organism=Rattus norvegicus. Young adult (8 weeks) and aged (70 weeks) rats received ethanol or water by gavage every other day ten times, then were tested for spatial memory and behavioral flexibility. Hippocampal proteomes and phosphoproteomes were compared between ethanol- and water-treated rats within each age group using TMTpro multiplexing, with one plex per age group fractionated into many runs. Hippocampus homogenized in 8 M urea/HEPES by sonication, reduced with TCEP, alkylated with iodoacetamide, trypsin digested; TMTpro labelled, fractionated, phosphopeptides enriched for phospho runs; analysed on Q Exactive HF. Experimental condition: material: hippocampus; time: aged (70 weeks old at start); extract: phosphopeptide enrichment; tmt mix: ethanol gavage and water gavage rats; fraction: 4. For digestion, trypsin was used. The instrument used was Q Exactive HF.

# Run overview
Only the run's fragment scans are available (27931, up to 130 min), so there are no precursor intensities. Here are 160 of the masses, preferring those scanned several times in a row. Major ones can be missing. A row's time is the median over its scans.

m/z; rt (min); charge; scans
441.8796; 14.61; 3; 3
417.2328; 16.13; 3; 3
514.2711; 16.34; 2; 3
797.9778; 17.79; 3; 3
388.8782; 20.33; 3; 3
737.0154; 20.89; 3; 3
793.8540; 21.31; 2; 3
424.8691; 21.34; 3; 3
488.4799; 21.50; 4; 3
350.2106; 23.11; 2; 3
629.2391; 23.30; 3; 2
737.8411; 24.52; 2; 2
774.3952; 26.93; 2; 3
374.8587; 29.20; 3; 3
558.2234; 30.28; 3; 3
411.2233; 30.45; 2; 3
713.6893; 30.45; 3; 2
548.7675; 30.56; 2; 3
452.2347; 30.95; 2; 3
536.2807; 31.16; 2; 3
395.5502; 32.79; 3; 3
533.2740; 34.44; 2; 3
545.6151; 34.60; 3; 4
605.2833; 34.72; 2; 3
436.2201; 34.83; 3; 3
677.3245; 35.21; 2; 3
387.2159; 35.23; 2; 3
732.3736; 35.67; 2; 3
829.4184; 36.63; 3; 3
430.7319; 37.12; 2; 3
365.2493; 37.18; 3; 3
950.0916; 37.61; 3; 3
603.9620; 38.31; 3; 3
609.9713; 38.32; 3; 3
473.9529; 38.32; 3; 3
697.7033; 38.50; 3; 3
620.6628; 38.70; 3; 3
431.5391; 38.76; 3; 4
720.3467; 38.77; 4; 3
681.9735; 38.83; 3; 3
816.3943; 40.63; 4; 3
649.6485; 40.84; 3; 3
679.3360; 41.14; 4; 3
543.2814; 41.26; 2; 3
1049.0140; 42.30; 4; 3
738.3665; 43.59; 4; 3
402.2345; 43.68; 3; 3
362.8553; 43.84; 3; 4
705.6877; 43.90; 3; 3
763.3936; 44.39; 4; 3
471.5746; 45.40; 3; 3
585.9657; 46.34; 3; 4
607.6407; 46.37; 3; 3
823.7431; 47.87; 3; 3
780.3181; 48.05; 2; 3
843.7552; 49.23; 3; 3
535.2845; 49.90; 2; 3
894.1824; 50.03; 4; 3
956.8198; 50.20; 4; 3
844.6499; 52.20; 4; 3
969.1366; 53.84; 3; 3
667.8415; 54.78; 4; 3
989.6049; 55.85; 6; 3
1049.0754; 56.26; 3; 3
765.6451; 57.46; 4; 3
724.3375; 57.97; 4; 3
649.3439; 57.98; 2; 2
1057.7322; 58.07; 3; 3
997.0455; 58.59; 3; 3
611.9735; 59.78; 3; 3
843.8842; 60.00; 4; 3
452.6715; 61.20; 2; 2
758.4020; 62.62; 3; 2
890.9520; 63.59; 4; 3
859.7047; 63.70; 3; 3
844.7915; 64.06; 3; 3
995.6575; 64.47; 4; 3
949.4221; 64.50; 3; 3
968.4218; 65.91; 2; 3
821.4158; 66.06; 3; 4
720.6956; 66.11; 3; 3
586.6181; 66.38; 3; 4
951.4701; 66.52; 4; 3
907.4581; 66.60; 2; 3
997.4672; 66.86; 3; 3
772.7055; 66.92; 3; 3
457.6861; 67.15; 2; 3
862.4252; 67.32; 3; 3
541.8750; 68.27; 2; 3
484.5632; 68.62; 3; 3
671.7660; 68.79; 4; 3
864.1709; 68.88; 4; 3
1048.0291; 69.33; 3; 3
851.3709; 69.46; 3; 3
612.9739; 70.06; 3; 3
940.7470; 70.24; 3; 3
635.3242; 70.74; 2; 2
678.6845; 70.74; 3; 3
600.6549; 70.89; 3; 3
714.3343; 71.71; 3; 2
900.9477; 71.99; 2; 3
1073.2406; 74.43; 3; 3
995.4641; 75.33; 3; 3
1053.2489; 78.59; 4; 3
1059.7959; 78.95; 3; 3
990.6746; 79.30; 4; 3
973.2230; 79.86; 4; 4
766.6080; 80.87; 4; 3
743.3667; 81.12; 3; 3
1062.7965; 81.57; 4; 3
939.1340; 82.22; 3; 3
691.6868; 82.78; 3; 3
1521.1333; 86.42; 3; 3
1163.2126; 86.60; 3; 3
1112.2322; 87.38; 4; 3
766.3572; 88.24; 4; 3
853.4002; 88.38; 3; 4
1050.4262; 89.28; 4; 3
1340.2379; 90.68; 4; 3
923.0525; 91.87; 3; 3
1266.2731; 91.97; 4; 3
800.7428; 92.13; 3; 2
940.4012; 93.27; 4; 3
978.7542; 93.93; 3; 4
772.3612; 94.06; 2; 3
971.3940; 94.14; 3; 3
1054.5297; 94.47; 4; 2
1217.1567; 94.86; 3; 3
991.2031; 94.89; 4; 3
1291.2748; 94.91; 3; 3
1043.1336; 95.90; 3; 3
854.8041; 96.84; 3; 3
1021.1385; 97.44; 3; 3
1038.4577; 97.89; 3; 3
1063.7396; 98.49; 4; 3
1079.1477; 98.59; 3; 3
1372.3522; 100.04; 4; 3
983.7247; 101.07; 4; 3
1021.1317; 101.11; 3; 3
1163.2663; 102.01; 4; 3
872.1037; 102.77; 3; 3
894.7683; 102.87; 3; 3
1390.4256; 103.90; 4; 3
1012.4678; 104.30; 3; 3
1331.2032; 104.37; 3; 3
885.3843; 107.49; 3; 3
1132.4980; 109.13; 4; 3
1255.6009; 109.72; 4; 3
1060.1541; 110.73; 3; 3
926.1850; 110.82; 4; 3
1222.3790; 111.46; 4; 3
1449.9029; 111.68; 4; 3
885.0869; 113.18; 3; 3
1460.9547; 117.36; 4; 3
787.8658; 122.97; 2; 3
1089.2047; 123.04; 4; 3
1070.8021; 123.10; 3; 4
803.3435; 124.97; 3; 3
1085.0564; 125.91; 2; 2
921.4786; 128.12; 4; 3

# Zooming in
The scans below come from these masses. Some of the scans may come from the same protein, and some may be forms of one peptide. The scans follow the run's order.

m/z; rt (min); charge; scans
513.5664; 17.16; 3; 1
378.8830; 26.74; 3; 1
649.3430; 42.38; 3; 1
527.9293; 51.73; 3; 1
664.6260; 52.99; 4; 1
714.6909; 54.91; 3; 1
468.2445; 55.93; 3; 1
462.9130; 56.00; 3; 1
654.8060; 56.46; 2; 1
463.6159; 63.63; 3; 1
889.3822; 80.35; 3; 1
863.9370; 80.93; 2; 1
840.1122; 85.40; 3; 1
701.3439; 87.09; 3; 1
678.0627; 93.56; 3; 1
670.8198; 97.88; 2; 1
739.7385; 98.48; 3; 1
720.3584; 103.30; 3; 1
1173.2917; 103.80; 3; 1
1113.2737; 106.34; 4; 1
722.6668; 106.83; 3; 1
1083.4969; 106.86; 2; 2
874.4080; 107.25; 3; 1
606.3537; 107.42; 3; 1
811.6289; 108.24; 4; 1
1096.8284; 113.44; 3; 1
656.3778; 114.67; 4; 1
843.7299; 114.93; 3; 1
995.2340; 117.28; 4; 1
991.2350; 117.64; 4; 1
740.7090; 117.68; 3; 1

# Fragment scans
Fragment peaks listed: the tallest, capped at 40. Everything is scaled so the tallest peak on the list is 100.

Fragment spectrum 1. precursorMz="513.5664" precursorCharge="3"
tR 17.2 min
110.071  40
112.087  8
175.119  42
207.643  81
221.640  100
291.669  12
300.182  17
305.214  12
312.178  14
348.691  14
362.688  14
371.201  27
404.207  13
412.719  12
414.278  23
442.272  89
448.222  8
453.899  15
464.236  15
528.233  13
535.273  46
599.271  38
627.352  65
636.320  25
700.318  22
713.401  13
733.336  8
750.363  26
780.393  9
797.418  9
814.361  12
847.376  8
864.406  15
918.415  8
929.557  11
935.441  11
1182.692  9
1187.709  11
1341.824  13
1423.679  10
Matched peaks: 175.12 [y(1)], 312.18 [y(2)], 442.27 [b(1)], 221.64 [b(1)++], 627.35 [b(3)], 371.20 [b(4)++], 528.23 [y(4)-H3PO4], 599.27 [y(5)-H3PO4], 700.32 [y(6)-H3PO4], 814.36 [y(7)-H3PO4], 362.69 [b(4)-NH3++], 412.72 [b(5)-H2O++], 414.28 [a(1)], 110.07 [H immonium], 112.09 [R-NH3 immonium], 305.21 [intact tag]
Candidates, best first:
1. (+304.21)-HANNTAS(+79.97)M(+15.99)HR - 95%
Source protein: Cannabinoid receptor 1 (Cnr1, P20272)

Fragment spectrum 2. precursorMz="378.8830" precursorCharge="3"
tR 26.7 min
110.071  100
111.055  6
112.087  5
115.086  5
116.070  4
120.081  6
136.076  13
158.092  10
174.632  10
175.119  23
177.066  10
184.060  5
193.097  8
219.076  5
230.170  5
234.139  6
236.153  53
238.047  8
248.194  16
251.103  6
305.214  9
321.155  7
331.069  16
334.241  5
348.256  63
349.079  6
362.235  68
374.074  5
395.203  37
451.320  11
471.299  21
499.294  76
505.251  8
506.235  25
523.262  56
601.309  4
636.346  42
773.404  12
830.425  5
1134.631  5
Matched peaks: 175.12 [y(1)], 395.20 [y(3)], 523.26 [y(4)], 636.35 [y(5)], 773.40 [y(6)], 362.24 [b(1)], 499.29 [b(2)], 158.09 [y(1)-NH3], 321.16 [y(2)-NH3], 505.25 [y(4)-H2O], 506.24 [y(4)-NH3], 334.24 [a(1)], 471.30 [a(2)], 1134.63 [precursor], 110.07 [H immonium], 112.09 [R-NH3 immonium], 136.08 [Y immonium], 305.21 [intact tag]
Candidates, best first:
1. (+304.21)-GHLQGYR - 99%
Source protein: Neuronal cell adhesion molecule (Nrcam, P97686)

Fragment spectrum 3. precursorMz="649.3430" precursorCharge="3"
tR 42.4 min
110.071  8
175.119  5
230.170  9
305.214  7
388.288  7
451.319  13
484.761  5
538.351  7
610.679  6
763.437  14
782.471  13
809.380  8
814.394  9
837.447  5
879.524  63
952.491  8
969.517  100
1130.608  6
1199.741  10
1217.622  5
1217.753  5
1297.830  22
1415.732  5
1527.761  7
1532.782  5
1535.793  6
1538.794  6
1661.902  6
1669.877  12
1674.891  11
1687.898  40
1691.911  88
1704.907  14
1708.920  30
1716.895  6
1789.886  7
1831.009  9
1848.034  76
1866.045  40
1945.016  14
Matched peaks: 451.32 [y(1)], 538.35 [y(2)], 782.47 [y(4)], 879.52 [y(5)], 763.44 [b(4)], 969.52 [b(6)-H3PO4], 110.07 [H immonium], 305.21 [intact tag]
Candidates, best first:
1. (+304.21)-SSQRHS(+79.97)PPFSK(+304.21) - 98%
Source protein: B-cell linker protein (Blnk, Q4KM52)

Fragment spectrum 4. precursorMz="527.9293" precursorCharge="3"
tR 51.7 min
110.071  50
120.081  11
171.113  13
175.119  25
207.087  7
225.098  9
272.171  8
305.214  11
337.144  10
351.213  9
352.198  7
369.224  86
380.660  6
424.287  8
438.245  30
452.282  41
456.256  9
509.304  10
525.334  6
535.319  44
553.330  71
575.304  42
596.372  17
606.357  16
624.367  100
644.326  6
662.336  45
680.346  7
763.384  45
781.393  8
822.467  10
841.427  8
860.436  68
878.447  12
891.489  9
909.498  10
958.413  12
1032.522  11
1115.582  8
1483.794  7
Matched peaks: 175.12 [y(1)], 272.17 [y(2)], 369.22 [y(3)], 337.14 [y(5)++], 380.66 [y(6)++], 958.41 [y(8)], 452.28 [b(1)], 553.33 [b(2)], 624.37 [b(3)], 822.47 [b(5)], 909.50 [b(6)], 351.21 [y(3)-H2O], 352.20 [y(3)-NH3], 438.25 [y(4)-H3PO4], 575.30 [y(5)-H3PO4], 662.34 [y(6)-H3PO4], 763.38 [y(7)-H3PO4], 860.44 [y(8)-H3PO4], 1032.52 [y(10)-H3PO4], 535.32 [b(2)-H2O], 606.36 [b(3)-H2O], 891.49 [b(6)-H2O], 1115.58 [b(8)-H3PO4], 424.29 [a(1)], 525.33 [a(2)], 596.37 [a(3)], 207.09 [internal-SH-H2O], 225.10 [internal-SH], 110.07 [H immonium], 120.08 [F immonium], 305.21 [intact tag]
Candidates, best first:
1. (+304.21)-FTAPTSHS(+79.97)PPR - 99%
Source protein: Neuronal tyrosine-phosphorylated phosphoinositide-3-kinase adaptor 2 (Nyap2, A0A8I5ZK71)

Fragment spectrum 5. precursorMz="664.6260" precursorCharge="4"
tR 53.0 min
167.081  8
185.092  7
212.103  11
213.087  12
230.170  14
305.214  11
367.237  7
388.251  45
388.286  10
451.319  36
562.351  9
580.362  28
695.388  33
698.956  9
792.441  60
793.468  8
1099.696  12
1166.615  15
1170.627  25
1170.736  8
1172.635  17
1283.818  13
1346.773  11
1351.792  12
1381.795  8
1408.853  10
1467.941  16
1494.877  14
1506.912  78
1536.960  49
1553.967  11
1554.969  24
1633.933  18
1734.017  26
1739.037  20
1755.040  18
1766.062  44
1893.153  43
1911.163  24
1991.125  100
Matched peaks: 451.32 [y(1)], 580.36 [y(2)], 695.39 [y(3)], 792.44 [y(4)], 1381.80 [b(6)], 1494.88 [b(7)], 562.35 [y(2)-H2O], 1099.70 [b(4)-H3PO4], 1170.74 [b(5)-H3PO4], 1283.82 [b(6)-H3PO4], 698.96 [b(7)-H3PO4++], 1467.94 [b(8)-H3PO4], 1554.97 [b(9)-H3PO4], 1766.06 [b(11)-H3PO4], 305.21 [intact tag]
Candidates, best first:
1. (+304.21)-RK(+304.21)HS(+79.97)AILASPNPDEK(+304.21) - 99%
Source protein: Syntaxin-1A (Stx1a, P32851)

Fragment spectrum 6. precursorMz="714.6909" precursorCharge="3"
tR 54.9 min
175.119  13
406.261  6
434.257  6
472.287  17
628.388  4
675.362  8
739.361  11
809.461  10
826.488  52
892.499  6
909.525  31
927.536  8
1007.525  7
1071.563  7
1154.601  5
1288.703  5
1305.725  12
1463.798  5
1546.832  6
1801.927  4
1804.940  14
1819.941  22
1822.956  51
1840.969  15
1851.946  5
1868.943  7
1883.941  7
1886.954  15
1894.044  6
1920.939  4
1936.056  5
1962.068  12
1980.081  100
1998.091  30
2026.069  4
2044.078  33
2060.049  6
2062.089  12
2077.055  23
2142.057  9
Matched peaks: 175.12 [y(1)], 472.29 [y(4)], 628.39 [y(5)], 826.49 [y(7)], 434.26 [b(1)], 739.36 [b(4)], 809.46 [y(7)-NH3], 909.53 [y(8)-H3PO4], 1305.73 [y(12)-H3PO4], 1463.80 [y(14)-H3PO4], 675.36 [b(4)-CH4SO], 1071.56 [b(8)-CH4SO], 406.26 [a(1)], 2142.06 [precursor]
Candidates, best first:
1. (+304.21)-EM(+15.99)GTPLADT(+79.97)PTRPVTR - 98%
Source protein: Dihydropyrimidinase-related protein 5 (Dpysl5, Q9JHU0)

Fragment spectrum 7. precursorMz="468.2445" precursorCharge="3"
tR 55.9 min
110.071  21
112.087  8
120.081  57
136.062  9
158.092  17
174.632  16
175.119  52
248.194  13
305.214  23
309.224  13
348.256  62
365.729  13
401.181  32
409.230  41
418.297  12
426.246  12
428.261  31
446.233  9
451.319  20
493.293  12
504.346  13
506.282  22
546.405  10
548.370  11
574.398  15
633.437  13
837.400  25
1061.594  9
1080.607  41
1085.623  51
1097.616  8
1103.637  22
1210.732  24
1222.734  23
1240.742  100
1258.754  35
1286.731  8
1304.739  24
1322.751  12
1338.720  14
Matched peaks: 175.12 [y(1)], 428.26 [y(4)], 418.30 [b(1)], 574.40 [b(2)], 158.09 [y(1)-NH3], 365.73 [b(4)-H3PO4++], 546.41 [a(2)], 112.09 [R-NH3 immonium], 305.21 [intact tag]
Candidates, best first:
1. (+304.21)-LRS(+79.97)SM(+15.99)PGVR - 50%
2. (+304.21)-LRSS(+79.97)M(+15.99)PGVR - 45%
The fragments leave the site open.
Source protein: Vimentin (Vim, P31000)

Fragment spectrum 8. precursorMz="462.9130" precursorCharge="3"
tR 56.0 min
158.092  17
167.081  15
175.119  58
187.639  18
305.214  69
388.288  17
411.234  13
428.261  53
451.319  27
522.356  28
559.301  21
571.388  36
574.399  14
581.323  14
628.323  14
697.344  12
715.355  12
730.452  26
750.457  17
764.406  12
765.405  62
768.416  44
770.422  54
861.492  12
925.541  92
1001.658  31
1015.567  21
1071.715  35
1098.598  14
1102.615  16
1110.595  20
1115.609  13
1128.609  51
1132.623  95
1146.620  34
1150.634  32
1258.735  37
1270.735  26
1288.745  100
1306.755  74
Matched peaks: 175.12 [y(1)], 428.26 [y(4)], 559.30 [y(5)], 574.40 [b(2)], 158.09 [y(1)-NH3], 411.23 [y(4)-NH3], 628.32 [y(6)-H3PO4], 715.36 [y(7)-H3PO4], 730.45 [b(4)-H3PO4], 861.49 [b(5)-H3PO4], 1015.57 [b(7)-H3PO4], 305.21 [intact tag]
Candidates, best first:
1. (+304.21)-LRSS(+79.97)MPGVR - 80%
2. (+304.21)-LRS(+79.97)SMPGVR - 20%
The fragments leave the site open.
Source protein: Vimentin (Vim, P31000)

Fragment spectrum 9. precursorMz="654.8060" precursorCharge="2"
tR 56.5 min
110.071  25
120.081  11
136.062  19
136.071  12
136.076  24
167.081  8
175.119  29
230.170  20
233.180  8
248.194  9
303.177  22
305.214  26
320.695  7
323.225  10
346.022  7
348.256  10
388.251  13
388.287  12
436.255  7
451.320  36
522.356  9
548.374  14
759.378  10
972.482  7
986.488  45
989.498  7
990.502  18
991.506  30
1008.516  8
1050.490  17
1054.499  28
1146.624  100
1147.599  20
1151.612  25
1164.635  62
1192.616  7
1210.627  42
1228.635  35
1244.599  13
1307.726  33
Matched peaks: 175.12 [y(1)], 303.18 [y(2)], 759.38 [y(6)-CH4SO], 305.21 [intact tag]
Candidates, best first:
1. (+304.21)-T(+79.97)LMM(+15.99)EQR - 50%
2. (+304.21)-T(+79.97)LM(+15.99)MEQR - 40%
The fragments leave the site open.
Source protein: RCG27287, isoform CRA_a (Slc12a6, A6HP46) (or a close relative)

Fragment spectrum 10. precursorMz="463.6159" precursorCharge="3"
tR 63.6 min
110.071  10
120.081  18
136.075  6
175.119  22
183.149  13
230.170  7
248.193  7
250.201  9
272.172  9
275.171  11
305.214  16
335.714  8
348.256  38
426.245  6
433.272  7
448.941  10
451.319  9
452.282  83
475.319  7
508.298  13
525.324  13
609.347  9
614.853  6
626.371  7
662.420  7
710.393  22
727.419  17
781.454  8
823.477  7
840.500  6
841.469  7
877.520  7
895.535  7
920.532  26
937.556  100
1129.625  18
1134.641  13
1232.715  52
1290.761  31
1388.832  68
Matched peaks: 175.12 [y(1)], 272.17 [y(2)], 525.32 [y(4)], 626.37 [y(5)], 727.42 [y(6)], 840.50 [y(7)], 937.56 [y(8)], 452.28 [b(1)], 662.42 [b(3)], 508.30 [y(4)-NH3], 609.35 [y(5)-NH3], 710.39 [y(6)-NH3], 823.48 [y(7)-NH3], 920.53 [y(8)-NH3], 1388.83 [precursor], 120.08 [F immonium], 305.21 [intact tag]
Candidates, best first:
1. (+304.21)-FPITTPRPR - 99%
Source protein: Hyaluronan and proteoglycan link protein 2 (Hapln2, Q9ESM2)

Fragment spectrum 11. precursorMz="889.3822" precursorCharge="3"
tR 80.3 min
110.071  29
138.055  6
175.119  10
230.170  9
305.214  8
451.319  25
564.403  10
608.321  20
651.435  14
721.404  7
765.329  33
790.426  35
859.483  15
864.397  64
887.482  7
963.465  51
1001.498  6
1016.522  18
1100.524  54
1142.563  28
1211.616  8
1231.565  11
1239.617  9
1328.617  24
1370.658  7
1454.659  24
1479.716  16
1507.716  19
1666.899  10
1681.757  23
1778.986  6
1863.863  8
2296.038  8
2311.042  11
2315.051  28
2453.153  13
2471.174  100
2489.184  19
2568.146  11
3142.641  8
Matched peaks: 175.12 [y(1)], 765.33 [y(6)], 864.40 [y(7)], 963.47 [y(8)], 1100.52 [y(9)], 1231.57 [y(10)], 1328.62 [y(11)], 608.32 [b(3)], 721.40 [b(4)], 1454.66 [y(13)-H3PO4], 790.43 [b(5)-H3PO4], 887.48 [b(6)-H3PO4], 1016.52 [b(7)-H3PO4], 110.07 [H immonium], 305.21 [intact tag]
Candidates, best first:
1. (+304.21)-TSDLS(+79.97)PEGS(+79.97)PMHVVC(+57.02)SQQSR - 99%
Source protein: Similar to ezrin-binding partner PACE-1 (Predicted), isoform CRA_a (Scyl3, A6IDC6)

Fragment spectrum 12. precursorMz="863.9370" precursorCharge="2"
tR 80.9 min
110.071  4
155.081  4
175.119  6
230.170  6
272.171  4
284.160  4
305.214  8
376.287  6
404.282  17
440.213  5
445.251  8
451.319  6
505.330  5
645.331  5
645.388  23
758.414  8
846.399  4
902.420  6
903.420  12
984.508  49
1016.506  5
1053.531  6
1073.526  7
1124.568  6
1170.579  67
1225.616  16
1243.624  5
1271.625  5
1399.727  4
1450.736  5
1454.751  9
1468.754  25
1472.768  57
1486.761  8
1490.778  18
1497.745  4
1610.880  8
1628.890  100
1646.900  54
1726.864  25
Matched peaks: 175.12 [y(1)], 445.25 [y(5)], 645.33 [y(7)], 758.41 [y(8)], 984.51 [y(10)], 404.28 [b(1)], 505.33 [b(2)], 1053.53 [y(11)-H3PO4], 1124.57 [y(12)-H3PO4], 1225.62 [y(13)-H3PO4], 645.39 [b(4)-H3PO4], 376.29 [a(1)], 1726.86 [precursor], 305.21 [intact tag]
Candidates, best first:
1. (+304.21)-VTAS(+79.97)PELAEAAAGR - 99%
Source protein: Ubiquitin carboxyl-terminal hydrolase (Mindy2, A0ABK0M6W4)

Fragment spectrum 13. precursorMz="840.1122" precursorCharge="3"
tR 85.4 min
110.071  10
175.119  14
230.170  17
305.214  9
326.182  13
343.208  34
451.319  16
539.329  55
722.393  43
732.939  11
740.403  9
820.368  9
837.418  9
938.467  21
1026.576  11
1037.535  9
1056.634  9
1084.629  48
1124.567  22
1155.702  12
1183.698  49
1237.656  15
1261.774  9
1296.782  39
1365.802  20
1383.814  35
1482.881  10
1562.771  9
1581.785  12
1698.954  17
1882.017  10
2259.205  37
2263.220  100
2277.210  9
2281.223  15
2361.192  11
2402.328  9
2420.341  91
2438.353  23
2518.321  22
Matched peaks: 175.12 [y(1)], 343.21 [y(3)], 539.33 [y(5)], 820.37 [y(8)], 1084.63 [b(4)], 1183.70 [b(5)], 1296.78 [b(6)], 1383.81 [b(7)], 1482.88 [b(8)], 1698.95 [b(10)], 326.18 [y(3)-NH3], 722.39 [y(8)-H3PO4], 837.42 [y(9)-H3PO4], 938.47 [y(10)-H3PO4], 1037.54 [y(11)-H3PO4], 1124.57 [y(12)-H3PO4], 1237.66 [y(13)-H3PO4], 1365.80 [b(7)-H2O], 732.94 [b(8)-H2O++], 1882.02 [b(13)-H3PO4], 1056.63 [a(4)], 1155.70 [a(5)], 2518.32 [precursor], 305.21 [intact tag]
Candidates, best first:
1. (+304.21)-K(+304.21)SMEVLSVTDGGS(+79.97)PVPAR - 99%
Source protein: BR serine/threonine kinase 2 (Brsk2, A0A8I6ABA6)

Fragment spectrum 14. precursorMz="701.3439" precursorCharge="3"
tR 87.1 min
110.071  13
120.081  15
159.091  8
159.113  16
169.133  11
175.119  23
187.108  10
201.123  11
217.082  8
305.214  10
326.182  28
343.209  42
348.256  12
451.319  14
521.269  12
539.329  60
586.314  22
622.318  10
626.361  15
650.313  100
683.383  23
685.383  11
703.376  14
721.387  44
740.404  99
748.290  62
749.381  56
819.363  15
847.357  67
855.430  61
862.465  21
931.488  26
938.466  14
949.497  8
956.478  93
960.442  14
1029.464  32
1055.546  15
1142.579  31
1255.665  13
Compared with scan 13, the neutral mass is about 416.30 Da lighter. The peaks in common include scan 13's y(1), y(3) and y(5).
Matched peaks: 175.12 [y(1)], 343.21 [y(3)], 539.33 [y(5)], 626.36 [y(6)], 683.38 [y(7)], 740.40 [y(8)], 855.43 [y(9)], 956.48 [y(10)], 1055.55 [y(11)], 1142.58 [y(12)], 1255.67 [y(13)], 748.29 [b(3)], 847.36 [b(4)], 960.44 [b(5)], 326.18 [y(3)-NH3], 938.47 [y(10)-H2O], 521.27 [b(2)-H3PO4], 650.31 [b(3)-H3PO4], 749.38 [b(4)-H3PO4], 862.47 [b(5)-H3PO4], 949.50 [b(6)-H3PO4], 1029.46 [b(6)-H2O], 819.36 [a(4)], 159.11 [internal-SV-CO], 187.11 [internal-SV], 201.12 [internal-LS], 217.08 [internal-TD], 305.21 [intact tag]
Candidates, best first:
1. (+304.21)-S(+79.97)M(+15.99)EVLSVTDGGSPVPAR - 99%
Source protein: BR serine/threonine kinase 2 (Brsk2, A0A8I6ABA6)

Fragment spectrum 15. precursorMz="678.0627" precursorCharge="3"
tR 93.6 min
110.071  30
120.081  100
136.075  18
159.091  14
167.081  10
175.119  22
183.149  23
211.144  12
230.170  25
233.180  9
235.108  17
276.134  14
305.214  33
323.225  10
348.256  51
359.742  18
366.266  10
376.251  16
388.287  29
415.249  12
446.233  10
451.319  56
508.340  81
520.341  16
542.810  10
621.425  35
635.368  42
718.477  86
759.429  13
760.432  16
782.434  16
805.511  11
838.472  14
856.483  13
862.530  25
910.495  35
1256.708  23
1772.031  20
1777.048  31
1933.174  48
Matched peaks: 451.32 [y(1)], 508.34 [y(2)], 621.43 [y(3)], 718.48 [y(4)], 359.74 [y(4)++], 805.51 [y(5)], 862.53 [y(6)], 520.34 [b(2)], 635.37 [b(3)], 782.43 [b(4)], 910.50 [b(5)], 183.15 [internal-PL-CO], 211.14 [internal-PL], 276.13 [internal-FQ], 120.08 [F immonium], 305.21 [intact tag]
Candidates, best first:
1. SK(+304.21)DFQLFGSPLGK(+304.21) - 99%
Source protein: Serotransferrin (Tf, P12346)

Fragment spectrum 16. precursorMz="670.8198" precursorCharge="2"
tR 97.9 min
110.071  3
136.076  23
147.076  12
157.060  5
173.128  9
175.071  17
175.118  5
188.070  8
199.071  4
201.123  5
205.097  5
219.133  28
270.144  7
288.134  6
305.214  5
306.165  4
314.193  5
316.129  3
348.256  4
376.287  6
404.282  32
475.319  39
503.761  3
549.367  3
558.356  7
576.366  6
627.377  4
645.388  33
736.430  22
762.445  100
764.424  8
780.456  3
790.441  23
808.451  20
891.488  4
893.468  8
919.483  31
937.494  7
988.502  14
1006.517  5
Matched peaks: 219.13 [y(2)], 306.17 [y(3)], 404.28 [b(1)], 475.32 [b(2)], 576.37 [b(3)], 201.12 [y(2)-H2O], 558.36 [b(3)-H2O], 645.39 [b(4)-H3PO4], 808.45 [b(5)-H3PO4], 937.49 [b(6)-H3PO4], 376.29 [a(1)], 136.08 [Y immonium], 305.21 [intact tag]
Candidates, best first:
1. (+304.21)-VATS(+79.97)YESSL - 95%
Source protein: BR serine/threonine kinase 2 (Brsk2, A0A8I6ABA6)

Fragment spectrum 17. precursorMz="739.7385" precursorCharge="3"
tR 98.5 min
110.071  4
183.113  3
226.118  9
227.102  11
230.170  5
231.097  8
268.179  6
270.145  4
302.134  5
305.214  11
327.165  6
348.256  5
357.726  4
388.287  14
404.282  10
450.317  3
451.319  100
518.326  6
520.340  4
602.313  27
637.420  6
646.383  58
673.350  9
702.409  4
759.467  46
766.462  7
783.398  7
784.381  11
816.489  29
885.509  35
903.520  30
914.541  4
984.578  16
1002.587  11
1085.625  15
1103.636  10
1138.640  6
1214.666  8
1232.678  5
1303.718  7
Matched peaks: 451.32 [y(1)], 602.31 [y(2)], 673.35 [y(3)], 404.28 [b(1)], 518.33 [b(2)], 646.38 [b(3)], 759.47 [b(4)], 816.49 [b(5)], 903.52 [b(6)], 1002.59 [b(7)], 1103.64 [b(8)], 1232.68 [b(9)], 1303.72 [b(10)], 783.40 [y(4)-H2O], 784.38 [y(4)-NH3], 885.51 [b(6)-H2O], 984.58 [b(7)-H2O], 1085.63 [b(8)-H2O], 1214.67 [b(9)-H2O], 231.10 [internal-TE], 302.13 [internal-TEA], 305.21 [intact tag]
Candidates, best first:
1. (+304.21)-VNQIGSVTEAIQAC(+47.98)K(+304.21) - 90%
Source protein: Gamma-enolase (Eno2, P07323)

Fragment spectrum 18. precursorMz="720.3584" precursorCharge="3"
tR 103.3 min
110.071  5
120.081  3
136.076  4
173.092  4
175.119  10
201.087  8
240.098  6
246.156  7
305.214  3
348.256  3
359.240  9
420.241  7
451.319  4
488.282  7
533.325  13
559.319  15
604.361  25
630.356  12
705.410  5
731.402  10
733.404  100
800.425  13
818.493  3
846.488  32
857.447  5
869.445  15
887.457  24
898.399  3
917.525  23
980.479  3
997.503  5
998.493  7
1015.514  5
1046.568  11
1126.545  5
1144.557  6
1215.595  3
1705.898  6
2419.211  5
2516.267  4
Matched peaks: 175.12 [y(1)], 246.16 [y(2)], 359.24 [y(3)], 488.28 [y(4)], 559.32 [y(5)], 630.36 [y(6)], 731.40 [y(7)], 898.40 [y(8)], 420.24 [b(1)], 533.33 [b(2)], 604.36 [b(3)], 733.40 [b(4)], 846.49 [b(5)], 917.53 [b(6)], 1046.57 [b(7)], 800.43 [y(8)-H3PO4], 887.46 [y(9)-H3PO4], 1015.51 [y(10)-H3PO4], 1144.56 [y(11)-H3PO4], 1215.60 [y(12)-H3PO4], 705.41 [a(4)], 818.49 [a(5)], 173.09 [internal-TA], 201.09 [internal-AE], 305.21 [intact tag]
Candidates, best first:
1. (+304.21)-DLAELAEQSS(+79.97)TAAELAR - 95%
Source protein: MAGUK p55 subfamily member 2 (Mpp2, D3ZAA9)

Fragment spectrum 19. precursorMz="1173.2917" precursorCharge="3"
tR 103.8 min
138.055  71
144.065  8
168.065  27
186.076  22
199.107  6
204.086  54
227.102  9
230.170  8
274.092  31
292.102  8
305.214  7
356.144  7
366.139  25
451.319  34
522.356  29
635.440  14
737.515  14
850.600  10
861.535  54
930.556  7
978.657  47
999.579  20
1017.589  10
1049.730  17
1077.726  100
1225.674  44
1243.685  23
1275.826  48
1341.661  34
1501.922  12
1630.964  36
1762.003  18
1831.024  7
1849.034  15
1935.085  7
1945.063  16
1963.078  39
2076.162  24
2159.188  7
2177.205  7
Matched peaks: 451.32 [y(1)], 522.36 [y(2)], 635.44 [y(3)], 861.54 [y(5)], 1341.66 [y(9)], 737.52 [b(1)], 850.60 [b(2)], 978.66 [b(3)], 1077.73 [b(4)], 1275.83 [b(6)], 1501.92 [b(8)], 1630.96 [b(9)], 1762.00 [b(10)], 1849.03 [b(11)], 1963.08 [b(12)], 2076.16 [b(13)], 2177.21 [b(14)], 930.56 [y(6)-H3PO4], 1017.59 [y(7)-H3PO4], 1243.69 [y(9)-H3PO4], 1831.02 [b(11)-H2O], 1945.06 [b(12)-H2O], 2159.19 [b(14)-H2O], 1049.73 [a(4)], 1935.09 [a(12)], 199.11 [internal-PT], 227.10 [internal-PE], 356.14 [internal-PEE], 305.21 [intact tag]
Candidates, best first:
1. (+304.21)-K(+304.21)LQVPTPEEMSNLTPESS(+79.97)PELAK(+304.21) - 95%
Source protein: BR serine/threonine kinase 2 (Brsk2, A0A8I6ABA6)

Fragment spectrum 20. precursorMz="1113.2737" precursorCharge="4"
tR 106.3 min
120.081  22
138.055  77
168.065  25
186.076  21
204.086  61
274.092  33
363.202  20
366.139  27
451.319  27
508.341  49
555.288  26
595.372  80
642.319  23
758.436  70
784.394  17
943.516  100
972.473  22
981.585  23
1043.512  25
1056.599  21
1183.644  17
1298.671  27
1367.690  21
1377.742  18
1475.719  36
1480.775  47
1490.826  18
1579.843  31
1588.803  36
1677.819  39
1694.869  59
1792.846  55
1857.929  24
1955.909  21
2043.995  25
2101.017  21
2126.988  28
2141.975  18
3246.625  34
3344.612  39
Matched peaks: 451.32 [y(1)], 508.34 [y(2)], 595.37 [y(3)], 758.44 [y(4)], 943.52 [y(6)], 1056.60 [y(7)], 981.59 [b(3)], 1183.64 [b(5)], 1298.67 [b(6)], 1677.82 [b(9)], 1792.85 [b(10)], 1955.91 [b(11)], 2141.98 [b(13)], 1367.69 [b(7)-H3PO4], 1480.78 [b(8)-H3PO4], 1579.84 [b(9)-H3PO4], 1694.87 [b(10)-H3PO4], 1857.93 [b(11)-H3PO4], 2044.00 [b(13)-H3PO4], 2101.02 [b(14)-H3PO4], 120.08 [F immonium]
Candidates, best first:
1. (+304.21)-K(+304.21)EDSDDS(+79.97)LVDYGEGVNGQFNEDGSFIGQYSGK(+304.21) picked at isotope +1 - 99%
Source protein: Neuronal cell adhesion molecule (Nrcam, P97686)

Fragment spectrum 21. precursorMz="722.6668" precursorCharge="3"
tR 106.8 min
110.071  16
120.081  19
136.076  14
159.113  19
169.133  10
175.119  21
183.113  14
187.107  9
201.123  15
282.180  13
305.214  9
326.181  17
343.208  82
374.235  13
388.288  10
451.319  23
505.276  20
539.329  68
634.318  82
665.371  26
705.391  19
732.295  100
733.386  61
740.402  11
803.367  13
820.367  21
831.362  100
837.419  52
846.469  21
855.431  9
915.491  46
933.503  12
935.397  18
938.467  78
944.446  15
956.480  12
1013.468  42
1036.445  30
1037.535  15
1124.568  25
Compared with scan 14, the neutral mass is about 63.97 Da heavier. Shared peaks include that scan's y(1), y(3) and y(5).
Matched peaks: 175.12 [y(1)], 343.21 [y(3)], 539.33 [y(5)], 820.37 [y(8)], 935.40 [y(9)], 1036.45 [y(10)], 732.30 [b(3)], 831.36 [b(4)], 944.45 [b(5)], 326.18 [y(3)-NH3], 665.37 [y(7)-H3PO4], 837.42 [y(9)-H3PO4], 938.47 [y(10)-H3PO4], 1037.54 [y(11)-H3PO4], 1124.57 [y(12)-H3PO4], 505.28 [b(2)-H3PO4], 634.32 [b(3)-H3PO4], 733.39 [b(4)-H3PO4], 846.47 [b(5)-H3PO4], 933.50 [b(6)-H3PO4], 1013.47 [b(6)-H2O], 803.37 [a(4)], 159.11 [internal-SV-CO], 183.11 [internal-LS-H2O], 187.11 [internal-SV], 201.12 [internal-LS], 305.21 [intact tag]
Candidates, best first:
1. (+304.21)-S(+79.97)MEVLSVTDGGS(+79.97)PVPAR - 99%
Source protein: BR serine/threonine kinase 2 (Brsk2, A0A8I6ABA6)

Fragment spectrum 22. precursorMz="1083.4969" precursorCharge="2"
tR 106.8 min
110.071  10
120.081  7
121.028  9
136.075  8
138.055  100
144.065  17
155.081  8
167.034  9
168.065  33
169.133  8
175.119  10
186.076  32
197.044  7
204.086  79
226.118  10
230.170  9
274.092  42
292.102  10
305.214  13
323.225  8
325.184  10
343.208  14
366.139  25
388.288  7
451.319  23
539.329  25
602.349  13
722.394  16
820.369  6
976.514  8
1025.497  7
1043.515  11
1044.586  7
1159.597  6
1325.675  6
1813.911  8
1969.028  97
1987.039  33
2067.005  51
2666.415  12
Matched peaks: 175.12 [y(1)], 343.21 [y(3)], 539.33 [y(5)], 820.37 [y(8)], 722.39 [y(8)-H3PO4], 305.21 [intact tag]
Candidates, best first:
1. (+304.21)-SMEVLS(+79.97)VTDGGS(+79.97)PVPAR - 45%
2. (+304.21)-S(+79.97)MEVLSVTDGGS(+79.97)PVPAR - 40%
The fragments leave the site open.
Source protein: BR serine/threonine kinase 2 (Brsk2, A0A8I6ABA6)

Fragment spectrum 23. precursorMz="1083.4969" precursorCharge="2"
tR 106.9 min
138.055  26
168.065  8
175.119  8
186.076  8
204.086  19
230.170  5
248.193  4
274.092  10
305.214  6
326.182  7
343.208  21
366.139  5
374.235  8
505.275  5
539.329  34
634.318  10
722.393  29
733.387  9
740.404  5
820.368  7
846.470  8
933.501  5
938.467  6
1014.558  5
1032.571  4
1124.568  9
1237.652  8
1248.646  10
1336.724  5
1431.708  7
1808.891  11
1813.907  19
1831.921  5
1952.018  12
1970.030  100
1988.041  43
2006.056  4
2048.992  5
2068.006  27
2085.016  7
Same neutral mass as scan 21, at another charge and at about the same time. The peaks in common include scan 21's y(1), y(3), y(5) and y(8).
Matched peaks: 175.12 [y(1)], 343.21 [y(3)], 539.33 [y(5)], 820.37 [y(8)], 326.18 [y(3)-NH3], 722.39 [y(8)-H3PO4], 938.47 [y(10)-H3PO4], 1124.57 [y(12)-H3PO4], 1237.65 [y(13)-H3PO4], 1336.72 [y(14)-H3PO4], 505.28 [b(2)-H3PO4], 634.32 [b(3)-H3PO4], 733.39 [b(4)-H3PO4], 846.47 [b(5)-H3PO4], 933.50 [b(6)-H3PO4], 1032.57 [b(7)-H3PO4], 1248.65 [b(9)-H3PO4], 305.21 [intact tag]
Candidates, best first:
1. (+304.21)-S(+79.97)MEVLSVTDGGS(+79.97)PVPAR - 99%
Source protein: BR serine/threonine kinase 2 (Brsk2, A0A8I6ABA6)

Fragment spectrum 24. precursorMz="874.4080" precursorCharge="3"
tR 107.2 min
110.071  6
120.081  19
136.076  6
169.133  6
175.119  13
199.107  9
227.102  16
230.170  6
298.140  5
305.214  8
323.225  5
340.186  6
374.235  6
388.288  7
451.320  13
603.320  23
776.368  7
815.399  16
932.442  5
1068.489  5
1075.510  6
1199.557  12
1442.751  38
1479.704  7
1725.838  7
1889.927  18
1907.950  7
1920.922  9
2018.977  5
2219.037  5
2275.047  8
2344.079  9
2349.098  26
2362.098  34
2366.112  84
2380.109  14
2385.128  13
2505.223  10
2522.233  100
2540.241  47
Matched peaks: 175.12 [y(1)], 603.32 [y(5)], 815.40 [y(7)], 1442.75 [y(12)], 1889.93 [y(16)], 2018.98 [y(17)], 1075.51 [y(18)++], 1199.56 [y(10)-NH3], 1920.92 [b(14)-H3PO4], 120.08 [F immonium], 305.21 [intact tag]
Candidates, best first:
1. (+304.21)-S(+79.97)MEGFQDLLNMRPDQSNVR - 90%
Source protein: RCG27287, isoform CRA_a (Slc12a6, A6HP46)

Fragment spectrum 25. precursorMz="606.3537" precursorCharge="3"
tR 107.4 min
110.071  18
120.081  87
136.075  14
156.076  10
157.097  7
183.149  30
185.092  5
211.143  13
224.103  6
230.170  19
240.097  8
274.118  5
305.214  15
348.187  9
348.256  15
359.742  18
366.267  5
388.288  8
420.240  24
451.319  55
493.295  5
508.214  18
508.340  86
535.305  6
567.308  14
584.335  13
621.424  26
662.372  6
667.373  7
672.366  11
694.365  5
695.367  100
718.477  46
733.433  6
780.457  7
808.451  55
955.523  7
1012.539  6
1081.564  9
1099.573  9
Compared with scan 15, this peptide measures about 215.13 Da lighter. Recurring here: scan 15's y(1), y(2), y(3), y(4) and y(4)++. Moved by the same mass: scan 15's b(3) to 420.24 (b(1) here), b(4) to 567.31 (b(2) here), b(5) to 695.37 (b(3) here).
Matched peaks: 451.32 [y(1)], 508.34 [y(2)], 621.42 [y(3)], 718.48 [y(4)], 359.74 [y(4)++], 420.24 [b(1)], 567.31 [b(2)], 695.37 [b(3)], 808.45 [b(4)], 955.52 [b(5)], 1012.54 [b(6)], 1099.57 [b(7)], 1081.56 [b(7)-H2O], 667.37 [a(3)], 780.46 [a(4)], 157.10 [internal-SP-CO], 183.15 [internal-PL-CO], 185.09 [internal-SP], 211.14 [internal-PL], 120.08 [F immonium], 305.21 [intact tag]
Candidates, best first:
1. (+304.21)-DFQLFGSPLGK(+304.21) - 99%
Source protein: Serotransferrin (Tf, P12346)

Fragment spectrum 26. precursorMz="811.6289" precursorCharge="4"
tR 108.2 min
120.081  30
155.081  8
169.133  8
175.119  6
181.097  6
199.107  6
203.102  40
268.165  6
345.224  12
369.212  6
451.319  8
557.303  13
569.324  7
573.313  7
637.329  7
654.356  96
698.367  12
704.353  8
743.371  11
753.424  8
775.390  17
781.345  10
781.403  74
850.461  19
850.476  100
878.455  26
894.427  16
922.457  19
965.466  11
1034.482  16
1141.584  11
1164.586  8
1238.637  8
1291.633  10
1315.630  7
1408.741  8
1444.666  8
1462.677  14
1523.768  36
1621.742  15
Matched peaks: 175.12 [y(1)], 345.22 [y(3)], 557.30 [y(5)], 654.36 [y(6)], 753.42 [y(7)], 850.48 [y(8)], 569.32 [b(2)], 698.37 [b(3)], 637.33 [y(6)-NH3], 781.40 [b(4)-H3PO4], 878.46 [b(5)-H3PO4], 1621.74 [b(12)-H3PO4], 155.08 [internal-PG], 181.10 [internal-PT-H2O], 199.11 [internal-PT], 268.17 [internal-PGL], 120.08 [F immonium]
Candidates, best first:
1. (+304.21)-TYET(+79.97)PPPS(+79.97)PGLDPTFSNQPVPPDAVR - 85%
Source protein: MAGUK p55 subfamily member 2 (Mpp2, D3ZAA9)
Probable co-eluting peptide: (+304.21)-HMMAFIEQEANEK(+304.21)AEEIDAK(+304.21) (4+, m/z 812.43): 451.32 [y(1)], 573.31 [b(2)], 704.35 [b(3)], 775.39 [b(4)], 922.46 [b(5)], 1164.59 [b(7)]

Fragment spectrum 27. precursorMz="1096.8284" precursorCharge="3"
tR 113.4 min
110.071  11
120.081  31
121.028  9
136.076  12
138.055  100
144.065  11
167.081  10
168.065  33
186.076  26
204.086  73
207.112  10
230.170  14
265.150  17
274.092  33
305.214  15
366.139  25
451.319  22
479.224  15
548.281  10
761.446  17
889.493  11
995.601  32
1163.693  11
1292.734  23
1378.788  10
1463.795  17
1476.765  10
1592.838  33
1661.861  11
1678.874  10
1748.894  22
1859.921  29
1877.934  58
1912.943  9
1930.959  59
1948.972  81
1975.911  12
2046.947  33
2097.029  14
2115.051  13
Matched peaks: 995.60 [b(3)], 1163.69 [b(5)], 1292.73 [b(6)], 1463.80 [b(8)], 1592.84 [b(9)], 1975.91 [b(12)], 2046.95 [b(13)], 1661.86 [b(10)-H3PO4], 1748.89 [b(11)-H3PO4], 1877.93 [b(12)-H3PO4], 1948.97 [b(13)-H3PO4], 120.08 [F immonium], 305.21 [intact tag]
Candidates, best first:
1. (+304.21)-EK(+304.21)EPAEGNES(+79.97)SEAPS(+79.97)PVNAMNSFV - 55%
2. (+304.21)-EK(+304.21)EPAEGNESS(+79.97)EAPS(+79.97)PVNAMNSFV - 15%
3. (+304.21)-EK(+304.21)EPAEGNES(+79.97)SEAPSPVNAMNS(+79.97)FV - 10%
The fragments leave the site open.
Source protein: Neuronal cell adhesion molecule (Nrcam, P97686)

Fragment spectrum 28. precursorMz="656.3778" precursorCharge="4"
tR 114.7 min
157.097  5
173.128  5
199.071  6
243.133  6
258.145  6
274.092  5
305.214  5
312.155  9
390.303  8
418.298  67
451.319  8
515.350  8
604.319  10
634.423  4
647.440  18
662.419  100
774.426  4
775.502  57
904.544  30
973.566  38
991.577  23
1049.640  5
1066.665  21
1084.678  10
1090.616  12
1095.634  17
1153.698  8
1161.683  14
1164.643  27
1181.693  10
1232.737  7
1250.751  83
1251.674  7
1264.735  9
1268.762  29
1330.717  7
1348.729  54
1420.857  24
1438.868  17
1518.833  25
Matched peaks: 451.32 [y(1)], 647.44 [y(3)], 1164.64 [y(7)], 1251.67 [y(8)], 1348.73 [y(9)], 1518.83 [y(11)], 418.30 [b(1)], 515.35 [b(2)], 662.42 [b(3)], 775.50 [b(4)], 904.54 [b(5)], 991.58 [b(6)], 1161.68 [b(8)], 1066.67 [y(7)-H3PO4], 1153.70 [y(8)-H3PO4], 1250.75 [y(9)-H3PO4], 1330.72 [y(9)-H2O], 1420.86 [y(11)-H3PO4], 973.57 [b(6)-H2O], 390.30 [a(1)], 634.42 [a(3)], 243.13 [internal-LE], 258.15 [internal-SLG], 305.21 [intact tag]
Candidates, best first:
1. (+304.21)-IPFLESLGLPSPPRS(+79.97)PVK(+304.21) - 90%
2. (+304.21)-IPFLESLGLPS(+79.97)PPRSPVK(+304.21) - 10%
The fragments leave the site open.
Source protein: Isoform 3 of Electrogenic sodium bicarbonate cotransporter 1 (Slc4a4, Q9JI66-3) (or a close relative)

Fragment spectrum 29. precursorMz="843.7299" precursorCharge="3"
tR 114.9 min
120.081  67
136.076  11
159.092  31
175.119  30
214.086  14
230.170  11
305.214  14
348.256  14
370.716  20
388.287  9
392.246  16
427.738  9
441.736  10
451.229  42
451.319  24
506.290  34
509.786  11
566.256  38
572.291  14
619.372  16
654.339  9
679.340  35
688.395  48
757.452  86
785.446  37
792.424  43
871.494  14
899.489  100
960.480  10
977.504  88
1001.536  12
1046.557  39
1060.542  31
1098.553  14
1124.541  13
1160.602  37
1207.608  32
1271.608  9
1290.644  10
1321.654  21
Matched peaks: 175.12 [y(1)], 451.23 [y(3)], 566.26 [y(4)], 679.34 [y(5)], 792.42 [y(6)], 977.50 [y(8)], 1124.54 [y(9)], 1271.61 [y(10)], 392.25 [b(1)], 506.29 [b(2)], 619.37 [b(3)], 960.48 [y(8)-NH3], 1060.54 [y(9)-CH4SO], 1207.61 [y(10)-CH4SO], 1321.65 [y(11)-CH4SO], 688.40 [b(4)-H3PO4], 785.45 [b(5)-H3PO4], 899.49 [b(6)-H3PO4], 1046.56 [b(7)-H3PO4], 1160.60 [b(8)-H3PO4], 120.08 [F immonium], 305.21 [intact tag]
Candidates, best first:
1. (+304.21)-SNIS(+79.97)PNFNFM(+15.99)GQLLDFER - 99%
Source protein: Dual specificity protein phosphatase 7 (Dusp7, Q63340) (or a close relative)

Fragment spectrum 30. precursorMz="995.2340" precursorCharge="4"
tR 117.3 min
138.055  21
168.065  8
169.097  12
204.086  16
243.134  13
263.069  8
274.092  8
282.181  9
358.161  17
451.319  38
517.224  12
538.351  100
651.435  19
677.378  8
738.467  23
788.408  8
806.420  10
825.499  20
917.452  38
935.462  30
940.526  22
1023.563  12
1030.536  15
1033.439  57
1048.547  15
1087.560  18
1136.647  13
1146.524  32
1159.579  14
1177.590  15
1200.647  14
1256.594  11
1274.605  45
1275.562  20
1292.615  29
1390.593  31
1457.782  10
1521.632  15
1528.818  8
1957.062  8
Matched peaks: 451.32 [y(1)], 538.35 [y(2)], 651.44 [y(3)], 738.47 [y(4)], 825.50 [y(5)], 940.53 [y(6)], 1087.56 [y(7)], 1200.65 [y(8)], 1457.78 [y(11)], 1528.82 [y(12)], 1957.06 [y(16)], 1033.44 [b(6)], 1146.52 [b(7)], 1275.56 [b(8)], 1390.59 [b(9)], 1521.63 [b(10)], 1023.56 [y(7)-CH4SO], 1136.65 [y(8)-CH4SO], 677.38 [b(4)-H3PO4], 806.42 [b(5)-H3PO4], 935.46 [b(6)-H3PO4], 1048.55 [b(7)-H3PO4], 1177.59 [b(8)-H3PO4], 1292.62 [b(9)-H3PO4], 169.10 [internal-PA], 243.13 [internal-EL], 263.07 [internal-M(+15.99)D], 282.18 [internal-PAI], 358.16 [internal-LED]
Candidates, best first:
1. (+304.21)-T(+79.97)TTSEELEDMLESGNPAIFASGIIM(+15.99)DSSISK(+304.21) - 35%
2. (+304.21)-TTTS(+79.97)EELEDMLESGNPAIFASGIIM(+15.99)DSSISK(+304.21) - 25%
3. (+304.21)-TT(+79.97)TSEELEDMLESGNPAIFASGIIM(+15.99)DSSISK(+304.21) - 20%
4. (+304.21)-TTT(+79.97)SEELEDMLESGNPAIFASGIIM(+15.99)DSSISK(+304.21) - 15%
The fragments leave the site open.
Source protein: Syntaxin-1A (Stx1a, P32851)

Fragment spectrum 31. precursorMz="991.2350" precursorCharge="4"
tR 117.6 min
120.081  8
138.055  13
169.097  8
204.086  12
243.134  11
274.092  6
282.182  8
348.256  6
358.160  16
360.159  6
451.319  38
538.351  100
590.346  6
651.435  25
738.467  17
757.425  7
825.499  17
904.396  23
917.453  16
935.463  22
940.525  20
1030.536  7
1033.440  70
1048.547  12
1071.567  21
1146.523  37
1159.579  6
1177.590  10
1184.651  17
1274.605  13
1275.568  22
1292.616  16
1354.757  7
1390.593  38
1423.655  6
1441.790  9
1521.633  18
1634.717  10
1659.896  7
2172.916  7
Matched peaks: 451.32 [y(1)], 538.35 [y(2)], 651.44 [y(3)], 738.47 [y(4)], 825.50 [y(5)], 940.53 [y(6)], 1071.57 [y(7)], 1184.65 [y(8)], 1354.76 [y(10)], 1441.79 [y(11)], 1659.90 [y(13)], 904.40 [b(5)], 1033.44 [b(6)], 1146.52 [b(7)], 1275.57 [b(8)], 1390.59 [b(9)], 1521.63 [b(10)], 1634.72 [b(11)], 590.35 [b(3)-H3PO4], 935.46 [b(6)-H3PO4], 1048.55 [b(7)-H3PO4], 1177.59 [b(8)-H3PO4], 1292.62 [b(9)-H3PO4], 1423.66 [b(10)-H3PO4], 2172.92 [b(17)-NH3], 169.10 [internal-PA], 243.13 [internal-EL], 282.18 [internal-PAI], 358.16 [internal-LED], 360.16 [internal-DML], 120.08 [F immonium]
Candidates, best first:
1. (+304.21)-T(+79.97)TTSEELEDMLESGNPAIFASGIIMDSSISK(+304.21) - 35%
2. (+304.21)-TT(+79.97)TSEELEDMLESGNPAIFASGIIMDSSISK(+304.21) - 20%
3. (+304.21)-TTTS(+79.97)EELEDMLESGNPAIFASGIIMDSSISK(+304.21) - 20%
4. (+304.21)-TTT(+79.97)SEELEDMLESGNPAIFASGIIMDSSISK(+304.21) - 20%
The fragments leave the site open.
Source protein: Syntaxin-1A (Stx1a, P32851)

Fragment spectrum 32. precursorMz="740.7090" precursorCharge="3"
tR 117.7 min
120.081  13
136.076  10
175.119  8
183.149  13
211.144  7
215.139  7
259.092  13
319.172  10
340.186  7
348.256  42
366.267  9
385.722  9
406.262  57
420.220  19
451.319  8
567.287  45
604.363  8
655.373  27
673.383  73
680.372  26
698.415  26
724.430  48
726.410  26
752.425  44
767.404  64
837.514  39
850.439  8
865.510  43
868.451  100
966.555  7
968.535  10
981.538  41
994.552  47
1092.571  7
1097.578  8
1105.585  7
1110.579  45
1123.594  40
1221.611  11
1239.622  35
Matched peaks: 175.12 [y(1)], 319.17 [y(3)], 420.22 [y(4)], 567.29 [y(5)], 680.37 [y(6)], 767.40 [y(7)], 868.45 [y(8)], 981.54 [y(9)], 1110.58 [y(10)], 1239.62 [y(11)], 406.26 [b(1)], 604.36 [b(3)], 850.44 [y(8)-H2O], 1092.57 [y(10)-H2O], 1221.61 [y(11)-H2O], 673.38 [b(4)-H3PO4], 183.15 [internal-PL-CO], 211.14 [internal-PL], 215.14 [internal-LT], 259.09 [internal-EE], 340.19 [internal-PLE], 120.08 [F immonium]
Candidates, best first:
1. (+304.21)-TPTS(+79.97)PLEELTSLFTSGR - 98%
Source protein: Neuronal tyrosine-phosphorylated phosphoinositide-3-kinase adaptor 2 (Nyap2, A0A8I5ZK71)

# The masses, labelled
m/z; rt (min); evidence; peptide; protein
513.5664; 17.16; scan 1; (+304.21)-HANNTAS(+79.97)M(+15.99)HR; Cnr1
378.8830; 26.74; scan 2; (+304.21)-GHLQGYR; Nrcam
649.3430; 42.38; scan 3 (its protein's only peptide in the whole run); (+304.21)-SSQRHS(+79.97)PPFSK(+304.21); Blnk (rests on one peptide)
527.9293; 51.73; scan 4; (+304.21)-FTAPTSHS(+79.97)PPR; Nyap2
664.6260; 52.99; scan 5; (+304.21)-RK(+304.21)HS(+79.97)AILASPNPDEK(+304.21); Stx1a
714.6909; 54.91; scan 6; (+304.21)-EM(+15.99)GTPLADT(+79.97)PTRPVTR; Dpysl5
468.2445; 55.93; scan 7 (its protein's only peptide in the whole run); (+304.21)-LRS(+79.97)SM(+15.99)PGVR (site uncertain); Vim (rests on one peptide)
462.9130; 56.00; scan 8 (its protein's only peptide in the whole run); (+304.21)-LRSS(+79.97)MPGVR (site uncertain); Vim (rests on one peptide)
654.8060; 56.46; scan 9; (+304.21)-T(+79.97)LMM(+15.99)EQR (site uncertain); Slc12a6 (or a close relative)
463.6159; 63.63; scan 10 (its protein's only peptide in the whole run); (+304.21)-FPITTPRPR; Hapln2 (rests on one peptide)
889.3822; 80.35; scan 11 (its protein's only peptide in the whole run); (+304.21)-TSDLS(+79.97)PEGS(+79.97)PMHVVC(+57.02)SQQSR; Scyl3 (rests on one peptide)
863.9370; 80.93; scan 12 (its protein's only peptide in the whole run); (+304.21)-VTAS(+79.97)PELAEAAAGR; Mindy2 (rests on one peptide)
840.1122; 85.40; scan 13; (+304.21)-K(+304.21)SMEVLSVTDGGS(+79.97)PVPAR; Brsk2
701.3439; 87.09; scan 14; (+304.21)-S(+79.97)M(+15.99)EVLSVTDGGSPVPAR; Brsk2
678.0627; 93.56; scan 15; SK(+304.21)DFQLFGSPLGK(+304.21); Tf
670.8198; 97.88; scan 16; (+304.21)-VATS(+79.97)YESSL; Brsk2
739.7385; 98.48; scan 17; (+304.21)-VNQIGSVTEAIQAC(+47.98)K(+304.21); Eno2
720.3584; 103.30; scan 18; (+304.21)-DLAELAEQSS(+79.97)TAAELAR; Mpp2
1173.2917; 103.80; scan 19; (+304.21)-K(+304.21)LQVPTPEEMSNLTPESS(+79.97)PELAK(+304.21); Brsk2
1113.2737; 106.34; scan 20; (+304.21)-K(+304.21)EDSDDS(+79.97)LVDYGEGVNGQFNEDGSFIGQYSGK(+304.21) picked at isotope +1; Nrcam
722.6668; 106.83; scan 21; (+304.21)-S(+79.97)MEVLSVTDGGS(+79.97)PVPAR; Brsk2
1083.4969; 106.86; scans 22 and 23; (+304.21)-S(+79.97)MEVLSVTDGGS(+79.97)PVPAR; Brsk2
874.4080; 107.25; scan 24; (+304.21)-S(+79.97)MEGFQDLLNMRPDQSNVR; Slc12a6
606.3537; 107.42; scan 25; (+304.21)-DFQLFGSPLGK(+304.21); Tf
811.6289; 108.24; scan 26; (+304.21)-TYET(+79.97)PPPS(+79.97)PGLDPTFSNQPVPPDAVR; Mpp2
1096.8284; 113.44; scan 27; (+304.21)-EK(+304.21)EPAEGNES(+79.97)SEAPS(+79.97)PVNAMNSFV (site uncertain); Nrcam
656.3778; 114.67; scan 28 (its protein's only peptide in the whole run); (+304.21)-IPFLESLGLPSPPRS(+79.97)PVK(+304.21) (site uncertain); Slc4a4 (or a close relative) (rests on one peptide)
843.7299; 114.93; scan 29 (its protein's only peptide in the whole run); (+304.21)-SNIS(+79.97)PNFNFM(+15.99)GQLLDFER; Dusp7 (or a close relative) (rests on one peptide)
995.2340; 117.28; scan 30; (+304.21)-T(+79.97)TTSEELEDMLESGNPAIFASGIIM(+15.99)DSSISK(+304.21) (site uncertain); Stx1a
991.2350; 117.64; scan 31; (+304.21)-T(+79.97)TTSEELEDMLESGNPAIFASGIIMDSSISK(+304.21) (site uncertain); Stx1a
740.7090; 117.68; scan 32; (+304.21)-TPTS(+79.97)PLEELTSLFTSGR; Nyap2

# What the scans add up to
- Scans 2, 20 and 27: 3 peptides of Neuronal cell adhesion molecule (Nrcam, P97686). These scans cover residues 876-882, 1158-1189 and 1191-1214 of its 1214 residues.
- Scans 4 and 32: 2 peptides of Neuronal tyrosine-phosphorylated phosphoinositide-3-kinase adaptor 2 (Nyap2, A0A8I5ZK71). These scans cover residues 177-187 and 535-551 of its 749 residues.
- Scans 5, 30 and 31: 2 peptides of Syntaxin-1A (Stx1a, P32851). These scans cover residues 56-70 and 159-189 of its 288 residues.
- Scans 9 and 24: 2 peptides of RCG27287, isoform CRA_a (Slc12a6, A6HP46). These scans cover residues 991-997 and 1064-1082 of its 1150 residues. 1 of the peptides could also come from a close relative.
- Scans 13, 14, 16, 19, 21, 22 and 23: 4 peptides of BR serine/threonine kinase 2 (Brsk2, A0A8I6ABA6). These scans cover residues 382-399, 619-641 and 789-797 of its 797 residues.
- Scans 15 and 25: 2 peptides of Serotransferrin (Tf, P12346). These scans cover residues 298-310 of its 698 residues.
- Scans 18 and 26: 2 peptides of MAGUK p55 subfamily member 2 (Mpp2, D3ZAA9). These scans cover residues 77-93 and 114-139 of its 552 residues.